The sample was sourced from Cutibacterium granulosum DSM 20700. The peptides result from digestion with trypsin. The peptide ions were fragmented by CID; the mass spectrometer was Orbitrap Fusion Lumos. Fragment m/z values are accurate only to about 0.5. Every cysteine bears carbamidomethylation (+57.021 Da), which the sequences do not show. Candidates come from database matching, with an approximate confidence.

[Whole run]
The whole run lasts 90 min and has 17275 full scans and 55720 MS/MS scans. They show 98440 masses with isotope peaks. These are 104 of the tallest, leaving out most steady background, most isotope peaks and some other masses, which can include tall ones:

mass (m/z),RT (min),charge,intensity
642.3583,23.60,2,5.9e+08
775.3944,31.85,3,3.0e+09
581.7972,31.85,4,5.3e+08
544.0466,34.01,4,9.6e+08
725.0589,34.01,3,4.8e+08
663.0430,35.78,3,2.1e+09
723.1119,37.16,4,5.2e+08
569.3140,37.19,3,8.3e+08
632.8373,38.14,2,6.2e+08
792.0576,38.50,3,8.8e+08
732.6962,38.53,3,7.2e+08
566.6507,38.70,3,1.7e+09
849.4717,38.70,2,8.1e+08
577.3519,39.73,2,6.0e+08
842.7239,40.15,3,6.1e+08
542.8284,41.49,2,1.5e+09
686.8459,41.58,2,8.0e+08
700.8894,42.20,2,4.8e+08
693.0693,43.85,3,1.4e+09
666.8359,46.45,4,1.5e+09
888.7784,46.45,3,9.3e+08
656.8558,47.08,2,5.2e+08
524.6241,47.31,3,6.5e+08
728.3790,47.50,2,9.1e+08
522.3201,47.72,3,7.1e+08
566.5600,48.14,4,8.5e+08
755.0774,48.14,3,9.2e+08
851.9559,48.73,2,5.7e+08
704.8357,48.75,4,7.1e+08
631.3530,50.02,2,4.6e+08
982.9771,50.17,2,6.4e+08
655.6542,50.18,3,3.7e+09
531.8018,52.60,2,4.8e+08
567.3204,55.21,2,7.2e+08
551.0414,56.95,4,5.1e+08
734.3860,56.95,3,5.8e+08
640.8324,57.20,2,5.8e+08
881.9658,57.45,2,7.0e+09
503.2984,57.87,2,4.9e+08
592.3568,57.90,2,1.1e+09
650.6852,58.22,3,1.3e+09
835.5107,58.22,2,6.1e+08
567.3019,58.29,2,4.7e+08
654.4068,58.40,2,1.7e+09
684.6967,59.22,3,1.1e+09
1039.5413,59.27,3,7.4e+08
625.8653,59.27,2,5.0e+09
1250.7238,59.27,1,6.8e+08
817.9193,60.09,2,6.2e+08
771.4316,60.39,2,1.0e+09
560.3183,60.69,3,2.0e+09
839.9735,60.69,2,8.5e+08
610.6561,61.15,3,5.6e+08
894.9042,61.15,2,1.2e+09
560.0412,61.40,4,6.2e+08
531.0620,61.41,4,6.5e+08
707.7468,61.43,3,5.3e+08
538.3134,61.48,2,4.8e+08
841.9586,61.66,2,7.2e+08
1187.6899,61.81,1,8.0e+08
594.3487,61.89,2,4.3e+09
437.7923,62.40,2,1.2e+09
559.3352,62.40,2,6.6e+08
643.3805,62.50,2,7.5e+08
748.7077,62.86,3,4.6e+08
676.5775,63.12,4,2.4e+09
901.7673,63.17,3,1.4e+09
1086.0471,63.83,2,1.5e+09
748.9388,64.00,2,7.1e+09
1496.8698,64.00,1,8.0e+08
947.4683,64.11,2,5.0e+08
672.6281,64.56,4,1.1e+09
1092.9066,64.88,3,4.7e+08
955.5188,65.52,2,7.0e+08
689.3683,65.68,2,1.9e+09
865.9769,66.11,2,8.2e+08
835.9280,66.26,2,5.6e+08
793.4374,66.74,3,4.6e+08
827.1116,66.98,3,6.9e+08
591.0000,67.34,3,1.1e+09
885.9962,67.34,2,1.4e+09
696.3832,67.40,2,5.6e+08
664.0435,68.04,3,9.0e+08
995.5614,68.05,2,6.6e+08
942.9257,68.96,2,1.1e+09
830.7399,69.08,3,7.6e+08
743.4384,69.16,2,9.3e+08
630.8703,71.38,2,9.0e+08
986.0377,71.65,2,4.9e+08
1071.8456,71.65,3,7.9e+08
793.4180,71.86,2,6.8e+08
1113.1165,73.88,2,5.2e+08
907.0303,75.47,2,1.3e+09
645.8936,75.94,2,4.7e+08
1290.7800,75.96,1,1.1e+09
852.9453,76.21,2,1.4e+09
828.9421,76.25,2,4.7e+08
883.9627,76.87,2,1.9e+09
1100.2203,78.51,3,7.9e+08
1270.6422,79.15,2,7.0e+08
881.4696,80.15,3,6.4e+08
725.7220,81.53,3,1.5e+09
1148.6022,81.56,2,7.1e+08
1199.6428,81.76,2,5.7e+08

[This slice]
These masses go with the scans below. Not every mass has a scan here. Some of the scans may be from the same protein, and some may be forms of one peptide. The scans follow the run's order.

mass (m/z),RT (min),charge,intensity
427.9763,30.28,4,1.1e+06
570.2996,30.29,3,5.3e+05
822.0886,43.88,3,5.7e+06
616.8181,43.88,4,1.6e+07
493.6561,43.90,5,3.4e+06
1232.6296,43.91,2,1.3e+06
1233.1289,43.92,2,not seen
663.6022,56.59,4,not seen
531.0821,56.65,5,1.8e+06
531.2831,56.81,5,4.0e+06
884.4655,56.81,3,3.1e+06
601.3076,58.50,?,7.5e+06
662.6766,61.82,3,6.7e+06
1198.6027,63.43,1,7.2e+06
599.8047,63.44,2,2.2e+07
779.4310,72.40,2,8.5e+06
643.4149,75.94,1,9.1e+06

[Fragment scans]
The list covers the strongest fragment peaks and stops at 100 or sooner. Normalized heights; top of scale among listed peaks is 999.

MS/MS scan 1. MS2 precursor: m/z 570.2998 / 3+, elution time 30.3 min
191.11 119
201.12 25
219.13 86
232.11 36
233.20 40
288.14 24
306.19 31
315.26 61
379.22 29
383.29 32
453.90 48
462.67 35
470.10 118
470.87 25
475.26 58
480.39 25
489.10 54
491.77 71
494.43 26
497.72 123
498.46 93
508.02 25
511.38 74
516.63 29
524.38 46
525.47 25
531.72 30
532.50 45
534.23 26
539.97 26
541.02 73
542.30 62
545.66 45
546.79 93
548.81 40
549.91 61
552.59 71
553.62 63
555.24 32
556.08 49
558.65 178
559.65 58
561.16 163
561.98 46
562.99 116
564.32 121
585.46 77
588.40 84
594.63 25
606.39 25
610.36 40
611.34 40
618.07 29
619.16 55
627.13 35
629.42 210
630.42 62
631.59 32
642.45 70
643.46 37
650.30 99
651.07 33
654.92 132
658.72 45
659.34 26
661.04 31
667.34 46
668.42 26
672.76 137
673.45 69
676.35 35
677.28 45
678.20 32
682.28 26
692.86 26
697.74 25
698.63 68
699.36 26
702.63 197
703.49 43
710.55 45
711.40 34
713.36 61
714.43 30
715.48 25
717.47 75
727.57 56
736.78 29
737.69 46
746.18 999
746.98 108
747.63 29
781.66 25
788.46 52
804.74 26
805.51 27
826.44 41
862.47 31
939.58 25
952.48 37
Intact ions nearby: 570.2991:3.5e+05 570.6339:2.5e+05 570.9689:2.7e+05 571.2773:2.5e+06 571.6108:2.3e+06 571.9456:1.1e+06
Fragment annotation: 475.26 -> y4; 629.42 -> y6 +PG; 702.63 -> y12(2+); 746.18 -> y13(2+) +S; 497.72 -> y13(3+); 546.79 -> y14(3+) +F; 219.13 -> b2 +AF; 306.19 -> b3 +S; 677.28 -> b6 +SFH; 805.51 -> b7 +Q; 952.48 -> b8 +F; 191.11 -> a2; 650.30 -> y11-NH3(2+) or y11-H2O(2+); 564.32 -> prec-H2O(3+); 630.42 -> y6+i
Candidate peptides:
1) AFSSFHQFKPGTNLK [99%]

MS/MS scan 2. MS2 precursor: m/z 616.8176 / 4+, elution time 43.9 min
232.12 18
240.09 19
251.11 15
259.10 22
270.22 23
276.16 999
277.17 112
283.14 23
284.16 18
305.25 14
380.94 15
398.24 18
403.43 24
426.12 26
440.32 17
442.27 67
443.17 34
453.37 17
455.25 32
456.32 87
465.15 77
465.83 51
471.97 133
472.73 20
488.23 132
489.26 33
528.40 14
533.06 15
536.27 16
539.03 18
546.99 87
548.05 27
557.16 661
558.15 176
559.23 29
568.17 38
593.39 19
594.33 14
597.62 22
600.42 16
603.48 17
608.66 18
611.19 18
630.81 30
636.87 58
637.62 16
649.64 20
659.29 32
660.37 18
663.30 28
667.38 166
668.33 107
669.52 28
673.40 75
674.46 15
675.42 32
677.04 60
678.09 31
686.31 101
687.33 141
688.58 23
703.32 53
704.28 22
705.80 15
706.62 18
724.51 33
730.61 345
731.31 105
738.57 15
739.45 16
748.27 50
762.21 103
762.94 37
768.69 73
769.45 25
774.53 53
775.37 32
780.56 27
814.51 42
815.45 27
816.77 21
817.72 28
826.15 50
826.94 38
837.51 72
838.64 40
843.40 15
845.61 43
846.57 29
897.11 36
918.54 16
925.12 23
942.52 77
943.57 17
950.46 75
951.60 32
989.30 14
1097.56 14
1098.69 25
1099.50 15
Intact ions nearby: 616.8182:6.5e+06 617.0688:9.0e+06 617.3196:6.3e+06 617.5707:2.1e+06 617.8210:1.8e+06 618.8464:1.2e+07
Fragment annotation: 276.16 -> y2 +TR; 488.23 -> y4 +PD; 673.40 -> y6 +GK; 774.53 -> y7 +T; 942.52 -> y9 +PA; 471.97 -> y9(2+); 687.33 -> y13(2+); 270.22 -> b2 +RL; 442.27 -> b4 +GD; 686.31 -> b6 +DE; 814.51 -> b7 +K; 546.99 -> b9(2+) +DY; 762.21 -> b13(2+); 925.12 -> b17(2+); 730.61 -> b20(3+) +KPD; 259.10 -> y2-NH3; 456.32 -> b8-H2O(2+); 557.16 -> y11(2+) or b5; 489.26 -> y4+i; 674.46 -> y6+i; 775.37 -> y7+i; 815.45 -> b7+i; 943.57 -> y9+i
Candidate peptides:
1) RLGDDEKDYFLGLPATGKPDTR [99%]

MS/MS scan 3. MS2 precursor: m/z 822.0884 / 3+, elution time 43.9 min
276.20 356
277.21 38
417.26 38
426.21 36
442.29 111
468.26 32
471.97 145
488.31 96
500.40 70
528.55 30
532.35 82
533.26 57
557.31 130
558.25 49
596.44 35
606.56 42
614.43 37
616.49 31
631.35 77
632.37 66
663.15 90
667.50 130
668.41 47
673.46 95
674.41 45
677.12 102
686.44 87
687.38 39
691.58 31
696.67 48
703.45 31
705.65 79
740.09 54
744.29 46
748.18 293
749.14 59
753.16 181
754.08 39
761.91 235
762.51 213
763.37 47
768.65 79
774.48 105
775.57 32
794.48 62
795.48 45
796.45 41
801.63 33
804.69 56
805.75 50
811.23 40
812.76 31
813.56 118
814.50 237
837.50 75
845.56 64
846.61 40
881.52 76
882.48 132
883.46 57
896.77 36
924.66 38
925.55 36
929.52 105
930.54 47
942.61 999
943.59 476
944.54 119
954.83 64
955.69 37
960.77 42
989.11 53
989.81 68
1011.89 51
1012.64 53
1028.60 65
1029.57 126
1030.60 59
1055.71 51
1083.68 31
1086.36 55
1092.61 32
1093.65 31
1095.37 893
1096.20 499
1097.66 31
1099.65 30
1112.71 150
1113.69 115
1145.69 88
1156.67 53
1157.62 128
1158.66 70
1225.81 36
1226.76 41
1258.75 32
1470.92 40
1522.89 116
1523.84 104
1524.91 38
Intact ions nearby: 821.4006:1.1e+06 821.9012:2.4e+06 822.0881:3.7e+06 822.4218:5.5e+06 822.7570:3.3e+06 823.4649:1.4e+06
The same neutral mass as scan 2, at another charge and at about the same time. The peaks in common include that scan's b7, b13(2+), y2, y4, y6, y7, y9 and y9(2+).
Fragment annotation: 276.20 -> y2 +TR; 488.31 -> y4 +PD; 616.49 -> y5 +K; 673.46 -> y6 +G; 774.48 -> y7 +T; 845.56 -> y8 +A; 942.61 -> y9 +P; 471.97 -> y9(2+); 1055.71 -> y10 +L; 1112.71 -> y11 +G; 1225.81 -> y12 +L; 768.65 -> y14(2+) +YF; 442.29 -> b4; 557.31 -> b5 +D; 686.44 -> b6 +E; 814.50 -> b7 +K; 929.52 -> b8 +D; 1092.61 -> b9 +Y; 677.12 -> b11(2+) +FL; 1522.89 -> b13 +GL; 761.91 -> b13(2+); 989.11 -> b18(2+); 1095.37 -> b20(2+) +PD; 753.16 -> b13-H2O(2+); 1145.69 -> b21(2+) or y21-H2O(2+); 558.25 -> b5+i; 674.41 -> y6+i; 687.38 -> b6+i; 775.57 -> y7+i; 846.61 -> y8+i; 930.54 -> b8+i; 943.59 -> y9+i; 1113.69 -> y11+i; 1523.84 -> b13+i
Candidate peptides:
1) RLGDDEKDYFLGLPATGKPDTR [99%]

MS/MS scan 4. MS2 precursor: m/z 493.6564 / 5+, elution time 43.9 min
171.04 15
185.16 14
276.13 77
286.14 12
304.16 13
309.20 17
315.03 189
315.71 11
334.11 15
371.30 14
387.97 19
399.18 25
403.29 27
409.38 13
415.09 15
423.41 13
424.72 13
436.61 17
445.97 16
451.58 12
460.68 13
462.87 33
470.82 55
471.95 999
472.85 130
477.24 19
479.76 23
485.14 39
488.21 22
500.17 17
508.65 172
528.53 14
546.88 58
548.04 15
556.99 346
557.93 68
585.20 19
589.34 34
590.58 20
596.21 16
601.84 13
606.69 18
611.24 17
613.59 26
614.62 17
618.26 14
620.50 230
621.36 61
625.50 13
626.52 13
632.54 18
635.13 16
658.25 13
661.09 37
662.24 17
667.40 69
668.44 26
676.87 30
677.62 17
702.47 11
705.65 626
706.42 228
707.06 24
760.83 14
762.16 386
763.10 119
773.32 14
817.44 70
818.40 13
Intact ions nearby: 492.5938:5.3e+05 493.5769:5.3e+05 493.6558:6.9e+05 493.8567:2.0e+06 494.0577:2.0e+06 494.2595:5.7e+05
The same neutral mass as scan 3, at another charge and at about the same time. Recurring here: scan 3's b11(2+), b13(2+), y2, y4 and y9(2+).
Fragment annotation: 276.13 -> y2 +TR; 488.21 -> y4 +PD; 471.95 -> y9(2+); 556.99 -> y11(2+) +GL; 613.59 -> y12(2+) +L; 546.88 -> b9(2+); 620.50 -> b10(2+) +F; 676.87 -> b11(2+) +L; 705.65 -> b12(2+) +G; 762.16 -> b13(2+) +L; 508.65 -> b13(3+)
Candidate peptides:
1) RLGDDEKDYFLGLPATGKPDTR [90%]

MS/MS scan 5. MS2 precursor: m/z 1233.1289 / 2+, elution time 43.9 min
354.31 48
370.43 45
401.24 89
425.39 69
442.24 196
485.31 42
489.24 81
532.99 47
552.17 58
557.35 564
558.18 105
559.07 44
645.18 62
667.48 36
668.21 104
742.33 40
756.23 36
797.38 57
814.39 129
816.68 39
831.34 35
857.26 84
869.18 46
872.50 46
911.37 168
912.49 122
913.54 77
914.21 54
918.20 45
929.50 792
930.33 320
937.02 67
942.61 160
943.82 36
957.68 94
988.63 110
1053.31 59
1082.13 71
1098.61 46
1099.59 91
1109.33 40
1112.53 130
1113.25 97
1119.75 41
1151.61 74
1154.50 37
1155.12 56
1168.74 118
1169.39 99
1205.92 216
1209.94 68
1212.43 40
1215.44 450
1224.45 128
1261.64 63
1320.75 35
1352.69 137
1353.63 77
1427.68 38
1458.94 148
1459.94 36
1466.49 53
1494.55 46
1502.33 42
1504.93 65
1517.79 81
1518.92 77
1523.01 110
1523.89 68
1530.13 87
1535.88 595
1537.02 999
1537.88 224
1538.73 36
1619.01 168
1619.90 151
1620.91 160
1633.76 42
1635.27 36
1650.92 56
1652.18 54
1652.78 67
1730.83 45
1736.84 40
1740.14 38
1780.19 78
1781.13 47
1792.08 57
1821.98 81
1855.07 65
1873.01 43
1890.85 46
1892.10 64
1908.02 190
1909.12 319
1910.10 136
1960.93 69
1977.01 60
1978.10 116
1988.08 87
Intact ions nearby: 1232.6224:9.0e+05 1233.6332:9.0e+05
Fragment annotation: 942.61 -> y9; 1112.53 -> y11 +GL; 1535.88 -> y14 +YFL; 1650.92 -> y15 +D; 1908.02 -> y17 +EK; 442.24 -> b4; 557.35 -> b5 +D; 814.39 -> b7 +EK; 929.50 -> b8 +D; 1352.69 -> b11 +YFL; 1619.90 -> b14 +GLP; 1792.08 -> b16 +AT; 1977.01 -> b18 +GK; 1517.79 -> y14-H2O; 425.39 -> b4-NH3; 797.38 -> b7-NH3; 911.37 -> b8-H2O; 1504.93 -> b13-H2O; 1224.45 -> prec-NH3(2+); 558.18 -> b5+i; 930.33 -> b8+i; 1353.63 -> b11+i; 1620.91 -> b14+i
Candidate peptides:
1) RLGDDEKDYFLGLPATGKPDTR at M+1 [90%]

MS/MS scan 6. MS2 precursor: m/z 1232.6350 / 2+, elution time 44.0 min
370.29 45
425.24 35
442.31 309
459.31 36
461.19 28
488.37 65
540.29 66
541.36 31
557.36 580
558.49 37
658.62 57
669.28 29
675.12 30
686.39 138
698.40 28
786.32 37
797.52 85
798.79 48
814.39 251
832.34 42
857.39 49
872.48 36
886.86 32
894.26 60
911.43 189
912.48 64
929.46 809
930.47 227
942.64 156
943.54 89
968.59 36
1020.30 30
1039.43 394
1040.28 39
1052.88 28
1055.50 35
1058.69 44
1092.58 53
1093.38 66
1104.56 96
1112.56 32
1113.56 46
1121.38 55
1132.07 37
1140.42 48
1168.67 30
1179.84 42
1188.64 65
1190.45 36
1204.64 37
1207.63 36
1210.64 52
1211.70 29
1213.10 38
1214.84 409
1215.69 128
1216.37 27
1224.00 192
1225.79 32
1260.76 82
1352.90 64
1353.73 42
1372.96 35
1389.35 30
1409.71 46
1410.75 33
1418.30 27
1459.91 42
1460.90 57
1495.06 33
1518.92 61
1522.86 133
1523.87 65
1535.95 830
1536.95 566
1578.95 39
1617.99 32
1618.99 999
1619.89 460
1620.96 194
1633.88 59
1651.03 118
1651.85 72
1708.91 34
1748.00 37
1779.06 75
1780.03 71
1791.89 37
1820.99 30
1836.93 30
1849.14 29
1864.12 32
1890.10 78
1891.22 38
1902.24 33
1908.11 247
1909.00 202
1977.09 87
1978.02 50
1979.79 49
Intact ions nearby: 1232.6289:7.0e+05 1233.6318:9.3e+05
Same neutral mass as scan 3, at another charge and at about the same time. The peaks in common include that scan's b6, b7, b8, b9, b13, y4, y9 and y12.
Fragment annotation: 488.37 -> y4; 942.64 -> y9; 1225.79 -> y12 +LGL; 1372.96 -> y13 +F; 1535.95 -> y14 +Y; 1651.03 -> y15 +D; 1779.06 -> y16 +K; 1908.11 -> y17 +E; 442.31 -> b4; 557.36 -> b5 +D; 686.39 -> b6 +E; 814.39 -> b7 +K; 929.46 -> b8 +D; 1092.58 -> b9 +Y; 1409.71 -> b12 +FLG; 1522.86 -> b13 +L; 1791.89 -> b16 +PAT; 1977.09 -> b18 +GK; 1518.92 -> y14-NH3; 1633.88 -> y15-NH3; 1890.10 -> y17-H2O; 425.24 -> b4-NH3; 540.29 -> b5-NH3; 669.28 -> b6-NH3; 797.52 -> b7-NH3; 911.43 -> b8-H2O; 1820.99 -> a17; 1224.00 -> prec-H2O(2+); 541.36 -> b5-NH3+i; 558.49 -> b5+i; 930.47 -> b8+i; 943.54 -> y9+i; 1410.75 -> b12+i; 1523.87 -> b13+i; 1536.95 -> y14+i; 1651.85 -> y15+i; 1780.03 -> y16+i; 1891.22 -> y17-H2O+i; 1909.00 -> y17+i; 1978.02 -> b18+i
Candidate peptides:
1) RLGDDEKDYFLGLPATGKPDTR [99%]

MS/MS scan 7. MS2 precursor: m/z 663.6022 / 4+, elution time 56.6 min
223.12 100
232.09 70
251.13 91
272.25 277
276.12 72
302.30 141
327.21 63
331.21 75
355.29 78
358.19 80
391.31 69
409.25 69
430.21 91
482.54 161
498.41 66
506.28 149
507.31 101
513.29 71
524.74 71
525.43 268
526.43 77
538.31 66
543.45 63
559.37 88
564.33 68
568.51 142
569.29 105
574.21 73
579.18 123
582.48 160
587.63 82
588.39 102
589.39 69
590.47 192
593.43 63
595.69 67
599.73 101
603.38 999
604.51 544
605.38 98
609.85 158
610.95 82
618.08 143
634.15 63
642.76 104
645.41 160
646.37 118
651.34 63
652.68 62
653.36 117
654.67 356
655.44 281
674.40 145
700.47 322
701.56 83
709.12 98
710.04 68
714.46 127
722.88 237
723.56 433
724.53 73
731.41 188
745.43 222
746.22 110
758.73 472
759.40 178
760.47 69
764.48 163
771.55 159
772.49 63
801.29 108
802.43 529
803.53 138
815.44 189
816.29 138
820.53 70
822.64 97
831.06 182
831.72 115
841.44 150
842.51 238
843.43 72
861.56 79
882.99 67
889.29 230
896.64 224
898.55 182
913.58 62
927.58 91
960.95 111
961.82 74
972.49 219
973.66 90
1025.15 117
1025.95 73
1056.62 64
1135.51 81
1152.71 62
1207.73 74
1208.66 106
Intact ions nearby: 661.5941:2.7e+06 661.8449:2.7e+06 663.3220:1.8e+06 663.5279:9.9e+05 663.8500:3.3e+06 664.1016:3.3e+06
Fragment annotation: 272.25 -> y2 +PR; 506.28 -> y4 +PH; 603.38 -> y5 +P; 302.30 -> y5(2+); 731.41 -> y6 +Q; 524.74 -> y9(2+) +GME; 1135.51 -> y10 +S; 618.08 -> y11(2+) +V; 674.40 -> y12(2+) +L; 722.88 -> y13(2+) +P; 482.54 -> y13(3+); 758.73 -> y14(2+) +A; 801.29 -> y21(3+); 251.13 -> b2 +HI; 538.31 -> b4 +WT; 1207.73 -> b10; 802.43 -> b14(2+); 831.06 -> b15(2+) +G; 896.64 -> b16(2+) +M; 960.95 -> b17(2+) +E; 1025.15 -> b18(2+) +Q; 842.51 -> y7-H2O; 764.48 -> b6-NH3; 700.47 -> b12-H2O(2+); 223.12 -> a2
Candidate peptides:
1) HIWTKDELLAPLVSGMEQPPHPR [99%]

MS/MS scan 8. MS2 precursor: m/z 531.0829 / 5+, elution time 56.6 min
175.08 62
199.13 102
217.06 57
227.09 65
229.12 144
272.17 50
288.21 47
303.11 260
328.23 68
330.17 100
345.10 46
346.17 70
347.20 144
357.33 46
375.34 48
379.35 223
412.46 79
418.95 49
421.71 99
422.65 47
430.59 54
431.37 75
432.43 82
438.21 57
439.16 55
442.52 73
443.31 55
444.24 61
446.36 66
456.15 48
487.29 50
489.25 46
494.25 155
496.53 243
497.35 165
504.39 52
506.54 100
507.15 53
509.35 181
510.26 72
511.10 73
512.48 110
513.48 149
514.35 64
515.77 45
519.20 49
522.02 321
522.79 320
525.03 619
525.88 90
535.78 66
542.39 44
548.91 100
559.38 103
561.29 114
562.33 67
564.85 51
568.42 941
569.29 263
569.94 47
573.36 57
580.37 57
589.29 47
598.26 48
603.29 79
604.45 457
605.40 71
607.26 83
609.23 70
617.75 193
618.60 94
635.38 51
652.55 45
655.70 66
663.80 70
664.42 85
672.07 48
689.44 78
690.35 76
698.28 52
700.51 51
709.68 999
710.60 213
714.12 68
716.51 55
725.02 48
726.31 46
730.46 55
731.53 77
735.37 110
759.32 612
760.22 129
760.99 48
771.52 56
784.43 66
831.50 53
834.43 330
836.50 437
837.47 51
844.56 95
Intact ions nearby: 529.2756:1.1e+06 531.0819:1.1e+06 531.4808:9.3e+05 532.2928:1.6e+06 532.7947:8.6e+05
Same neutral mass as scan 7, in a different charge state and at about the same time. Shared peaks include scan 7's y2, y5, y6, y9(2+) and y11(2+).
Fragment annotation: 175.08 -> y1 +R; 272.17 -> y2 +P; 603.29 -> y5 +PPH; 731.53 -> y6 +Q; 496.53 -> y8(2+) +ME; 525.03 -> y9(2+) +G; 568.42 -> y10(2+) +S; 617.75 -> y11(2+) +V; 512.48 -> b8(2+); 604.45 -> b10(2+) +LA; 709.68 -> b12(2+) +PL; 759.32 -> b13(2+) +V
Candidate peptides:
1) HIWTKDELLAPLVSGMEQPPHPR [99%]

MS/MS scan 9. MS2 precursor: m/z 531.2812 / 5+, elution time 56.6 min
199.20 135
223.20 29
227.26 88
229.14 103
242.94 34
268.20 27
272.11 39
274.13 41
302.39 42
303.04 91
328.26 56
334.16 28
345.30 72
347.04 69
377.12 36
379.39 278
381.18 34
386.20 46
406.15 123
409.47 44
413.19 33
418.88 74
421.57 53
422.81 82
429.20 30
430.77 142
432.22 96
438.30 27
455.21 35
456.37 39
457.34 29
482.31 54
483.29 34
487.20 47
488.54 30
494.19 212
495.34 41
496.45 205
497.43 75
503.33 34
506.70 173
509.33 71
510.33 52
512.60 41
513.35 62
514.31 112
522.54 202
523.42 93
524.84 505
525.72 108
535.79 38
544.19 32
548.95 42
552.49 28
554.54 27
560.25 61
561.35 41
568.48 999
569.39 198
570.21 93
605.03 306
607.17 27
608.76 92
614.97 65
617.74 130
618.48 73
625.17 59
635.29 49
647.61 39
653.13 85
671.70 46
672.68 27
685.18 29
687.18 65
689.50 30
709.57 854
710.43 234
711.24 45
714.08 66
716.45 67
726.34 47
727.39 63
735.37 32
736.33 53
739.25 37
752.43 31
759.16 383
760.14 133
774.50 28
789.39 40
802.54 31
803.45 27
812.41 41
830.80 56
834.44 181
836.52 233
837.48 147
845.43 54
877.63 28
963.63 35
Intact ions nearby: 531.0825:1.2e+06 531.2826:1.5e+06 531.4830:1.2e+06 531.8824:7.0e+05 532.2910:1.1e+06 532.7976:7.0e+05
Fragment annotation: 272.11 -> y2 +PR; 430.77 -> y7(2+); 496.45 -> y8(2+) +M; 524.84 -> y9(2+) +G; 568.48 -> y10(2+) +S; 617.74 -> y11(2+) +V; 653.13 -> b11(2+); 709.57 -> b12(2+) +L; 759.16 -> b13(2+) +V; 608.76 -> y11-H2O(2+); 223.20 -> a2
Candidate peptides:
1) HIWTKDELLAPLVSGMEQPPHPR at M+1 [95%]

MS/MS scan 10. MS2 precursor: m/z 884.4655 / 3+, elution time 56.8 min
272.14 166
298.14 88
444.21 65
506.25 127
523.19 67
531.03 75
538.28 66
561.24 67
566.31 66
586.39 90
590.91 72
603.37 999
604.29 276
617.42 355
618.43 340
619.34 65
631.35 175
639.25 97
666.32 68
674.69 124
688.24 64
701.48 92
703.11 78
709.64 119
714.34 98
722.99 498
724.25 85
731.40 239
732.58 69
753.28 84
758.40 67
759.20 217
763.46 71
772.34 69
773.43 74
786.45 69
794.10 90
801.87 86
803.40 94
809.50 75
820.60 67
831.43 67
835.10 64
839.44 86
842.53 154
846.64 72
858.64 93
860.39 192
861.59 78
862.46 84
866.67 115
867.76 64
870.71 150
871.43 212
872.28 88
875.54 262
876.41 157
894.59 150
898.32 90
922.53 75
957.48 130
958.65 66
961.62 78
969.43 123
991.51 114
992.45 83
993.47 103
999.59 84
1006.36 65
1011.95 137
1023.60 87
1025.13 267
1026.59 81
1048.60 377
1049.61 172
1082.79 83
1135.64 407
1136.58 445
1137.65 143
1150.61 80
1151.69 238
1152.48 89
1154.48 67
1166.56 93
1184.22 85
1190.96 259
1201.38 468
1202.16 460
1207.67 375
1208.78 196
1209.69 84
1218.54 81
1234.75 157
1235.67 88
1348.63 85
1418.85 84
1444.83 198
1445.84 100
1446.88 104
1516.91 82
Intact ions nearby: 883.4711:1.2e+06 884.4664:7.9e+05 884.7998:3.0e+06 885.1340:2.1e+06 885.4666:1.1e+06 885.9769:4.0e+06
Same neutral mass as scan 8, at another charge and at about the same time. The peaks in common include that scan's b12(2+), b13(2+), y2, y5 and y6.
Fragment annotation: 272.14 -> y2 +PR; 506.25 -> y4 +PH; 603.37 -> y5 +P; 731.40 -> y6 +Q; 860.39 -> y7 +E; 991.51 -> y8 +M; 1048.60 -> y9 +G; 1135.64 -> y10 +S; 1234.75 -> y11 +V; 674.69 -> y12(2+) +L; 1444.83 -> y13 +P; 722.99 -> y13(2+); 758.40 -> y14(2+) +A; 871.43 -> y16(2+) +LL; 993.47 -> y18(2+) +DE; 1201.38 -> y21(2+) +WTK; 538.28 -> b4; 666.32 -> b5 +K; 1023.60 -> b8 +DEL; 1136.58 -> b9 +L; 1207.67 -> b10 +A; 709.64 -> b12(2+) +PL; 1516.91 -> b13 +V; 759.20 -> b13(2+); 831.43 -> b15(2+) +SG; 1025.13 -> b18(2+) +MEQ; 1190.96 -> b21(2+) +PPH; 763.46 -> b6-H2O; 604.29 -> y5+i; 732.58 -> y6+i; 992.45 -> y8+i; 1049.61 -> y9+i; 1137.65 -> b9+i; 1208.78 -> b10+i; 1235.67 -> y11+i; 1445.84 -> y13+i
Candidate peptides:
1) HIWTKDELLAPLVSGMEQPPHPR [99%]

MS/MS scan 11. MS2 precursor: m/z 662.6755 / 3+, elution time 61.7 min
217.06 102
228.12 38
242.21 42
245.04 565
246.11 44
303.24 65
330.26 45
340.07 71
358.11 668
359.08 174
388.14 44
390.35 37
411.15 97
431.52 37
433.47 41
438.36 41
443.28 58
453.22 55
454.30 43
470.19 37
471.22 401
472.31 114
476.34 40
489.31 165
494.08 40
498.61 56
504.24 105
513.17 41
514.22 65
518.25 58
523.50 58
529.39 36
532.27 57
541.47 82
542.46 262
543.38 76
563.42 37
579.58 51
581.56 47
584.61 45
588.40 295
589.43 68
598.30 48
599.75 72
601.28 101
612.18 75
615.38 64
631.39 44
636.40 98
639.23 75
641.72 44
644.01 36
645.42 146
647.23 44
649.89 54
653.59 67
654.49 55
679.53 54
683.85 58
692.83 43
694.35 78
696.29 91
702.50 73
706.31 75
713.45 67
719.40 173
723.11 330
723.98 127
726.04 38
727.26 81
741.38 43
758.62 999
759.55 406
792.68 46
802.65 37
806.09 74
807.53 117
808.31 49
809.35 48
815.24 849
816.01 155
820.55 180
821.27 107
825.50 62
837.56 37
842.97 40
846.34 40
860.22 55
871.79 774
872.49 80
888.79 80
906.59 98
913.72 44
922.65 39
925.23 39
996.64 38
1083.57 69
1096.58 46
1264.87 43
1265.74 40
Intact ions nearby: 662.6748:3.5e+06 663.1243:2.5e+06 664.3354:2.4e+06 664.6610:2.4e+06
Against scan 10, the neutral mass is about 665.37 Da lighter. Shared peaks include that scan's y13(2+), y14(2+) and y16(2+). Moved by the same mass: that scan's b8 to 358.11 (b3 here), b9 to 471.22 (b4 here), b10 to 542.46 (b5 here).
Fragment annotation: 723.11 -> y13(2+); 758.62 -> y14(2+) +A; 815.24 -> y15(2+) +L; 871.79 -> y16(2+) +L; 245.04 -> b2 +DE; 358.11 -> b3 +L; 471.22 -> b4 +L; 542.46 -> b5 +A; 639.23 -> b6 +P; 906.59 -> b17(2+); 453.22 -> b4-H2O; 217.06 -> a2; 489.31 -> y4-NH3 or b10-H2O(2+); 359.08 -> b3+i; 472.31 -> b4+i; 543.38 -> b5+i
Candidate peptides:
1) DELLAPLVSGMEQPPHPR [85%]

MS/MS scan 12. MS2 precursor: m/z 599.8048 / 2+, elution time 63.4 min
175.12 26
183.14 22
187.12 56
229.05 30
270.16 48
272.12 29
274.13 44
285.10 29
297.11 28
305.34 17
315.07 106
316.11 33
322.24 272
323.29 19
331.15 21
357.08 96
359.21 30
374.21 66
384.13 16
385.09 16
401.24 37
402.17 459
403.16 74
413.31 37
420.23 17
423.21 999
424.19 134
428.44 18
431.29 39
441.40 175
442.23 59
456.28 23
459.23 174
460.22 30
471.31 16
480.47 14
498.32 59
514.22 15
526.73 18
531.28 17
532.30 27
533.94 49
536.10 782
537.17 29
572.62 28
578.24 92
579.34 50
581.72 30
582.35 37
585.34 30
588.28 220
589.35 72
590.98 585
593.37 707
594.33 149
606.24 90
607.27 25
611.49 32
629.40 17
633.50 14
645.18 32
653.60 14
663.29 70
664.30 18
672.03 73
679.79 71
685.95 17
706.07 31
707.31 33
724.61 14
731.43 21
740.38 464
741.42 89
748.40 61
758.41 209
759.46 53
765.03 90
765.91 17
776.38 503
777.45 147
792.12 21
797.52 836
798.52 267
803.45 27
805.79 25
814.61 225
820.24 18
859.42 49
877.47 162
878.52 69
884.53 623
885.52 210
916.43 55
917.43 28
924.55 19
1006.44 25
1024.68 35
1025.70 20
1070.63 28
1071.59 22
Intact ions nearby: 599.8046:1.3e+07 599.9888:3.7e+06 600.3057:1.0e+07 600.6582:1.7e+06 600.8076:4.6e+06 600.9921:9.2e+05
Fragment annotation: 175.12 -> y1 +R; 322.24 -> y2 +F; 423.21 -> y3 +T; 593.37 -> y5 +GI; 740.38 -> y6 +F; 797.52 -> y7 +G; 884.53 -> y8 +S; 1070.63 -> y9 +W; 536.10 -> y9(2+); 315.07 -> b3 +GAW; 402.17 -> b4 +S; 459.23 -> b5 +G; 606.24 -> b6 +F; 663.29 -> b7 +G; 776.38 -> b8 +I; 877.47 -> b9 +T; 297.11 -> b3-H2O; 588.28 -> b6-H2O; 758.41 -> b8-H2O; 859.42 -> b9-H2O; 1006.44 -> b10-H2O; 374.21 -> a4; 578.24 -> a6; 748.40 -> a8; 590.98 -> prec-H2O(2+); 403.16 -> b4+i; 424.19 -> y3+i; 460.22 -> b5+i; 589.35 -> b6-H2O+i; 594.33 -> y5+i; 607.27 -> b6+i; 664.30 -> b7+i; 741.42 -> y6+i; 759.46 -> b8-H2O+i; 777.45 -> b8+i; 798.52 -> y7+i; 878.52 -> b9+i; 885.52 -> y8+i; 1071.59 -> y9+i
Candidate peptides:
1) GAWSGFGITFR [99%]

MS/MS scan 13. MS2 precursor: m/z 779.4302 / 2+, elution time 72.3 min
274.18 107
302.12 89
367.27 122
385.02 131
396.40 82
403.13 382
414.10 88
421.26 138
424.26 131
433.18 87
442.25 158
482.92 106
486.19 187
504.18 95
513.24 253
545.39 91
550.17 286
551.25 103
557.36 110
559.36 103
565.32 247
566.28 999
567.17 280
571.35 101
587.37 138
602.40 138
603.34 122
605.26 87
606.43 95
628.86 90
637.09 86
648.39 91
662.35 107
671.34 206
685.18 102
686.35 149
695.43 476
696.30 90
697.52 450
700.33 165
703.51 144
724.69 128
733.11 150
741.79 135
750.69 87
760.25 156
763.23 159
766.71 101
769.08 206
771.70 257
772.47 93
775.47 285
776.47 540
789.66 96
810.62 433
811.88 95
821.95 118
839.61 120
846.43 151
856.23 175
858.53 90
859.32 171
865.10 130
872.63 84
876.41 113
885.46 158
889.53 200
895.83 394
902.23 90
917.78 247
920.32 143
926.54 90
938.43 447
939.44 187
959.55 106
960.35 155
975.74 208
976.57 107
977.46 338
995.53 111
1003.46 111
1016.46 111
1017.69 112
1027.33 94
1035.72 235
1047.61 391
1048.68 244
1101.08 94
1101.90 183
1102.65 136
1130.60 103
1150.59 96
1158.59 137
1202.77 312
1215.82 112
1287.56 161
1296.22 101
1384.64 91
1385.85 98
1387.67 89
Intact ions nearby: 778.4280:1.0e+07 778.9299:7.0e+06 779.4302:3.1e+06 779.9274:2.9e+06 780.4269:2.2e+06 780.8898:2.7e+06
Fragment annotation: none
Candidate peptides: unassigned

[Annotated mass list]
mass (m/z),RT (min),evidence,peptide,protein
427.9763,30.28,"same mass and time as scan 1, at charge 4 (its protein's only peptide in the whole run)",AFSSFHQFKPGTNLK,RNA polymerase sigma factor (U1F1W9) (rests on one peptide)
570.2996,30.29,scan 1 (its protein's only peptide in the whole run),AFSSFHQFKPGTNLK,RNA polymerase sigma factor (U1F1W9) (rests on one peptide)
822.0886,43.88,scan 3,RLGDDEKDYFLGLPATGKPDTR,nuoI
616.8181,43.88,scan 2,RLGDDEKDYFLGLPATGKPDTR,nuoI
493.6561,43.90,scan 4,RLGDDEKDYFLGLPATGKPDTR,nuoI
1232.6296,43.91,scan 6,RLGDDEKDYFLGLPATGKPDTR,nuoI
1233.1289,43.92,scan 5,RLGDDEKDYFLGLPATGKPDTR at M+1,nuoI
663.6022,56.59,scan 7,HIWTKDELLAPLVSGMEQPPHPR,nuoI
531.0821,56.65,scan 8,HIWTKDELLAPLVSGMEQPPHPR,nuoI
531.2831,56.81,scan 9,HIWTKDELLAPLVSGMEQPPHPR at M+1,nuoI
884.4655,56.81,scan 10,HIWTKDELLAPLVSGMEQPPHPR,nuoI
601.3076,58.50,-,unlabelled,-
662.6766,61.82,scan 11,DELLAPLVSGMEQPPHPR,nuoI
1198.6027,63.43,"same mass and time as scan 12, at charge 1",GAWSGFGITFR,nuoI
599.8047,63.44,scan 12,GAWSGFGITFR,nuoI
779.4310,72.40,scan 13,unlabelled,-
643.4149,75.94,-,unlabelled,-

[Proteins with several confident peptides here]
- Scans 2, 3, 4, 5, 6, 7, 8, 9, 10, 11 and 12: 4 peptides of NADH-quinone oxidoreductase subunit I (nuoI, U1EXG8). These scans cover residues 2-12 and 128-172 of its 183 residues.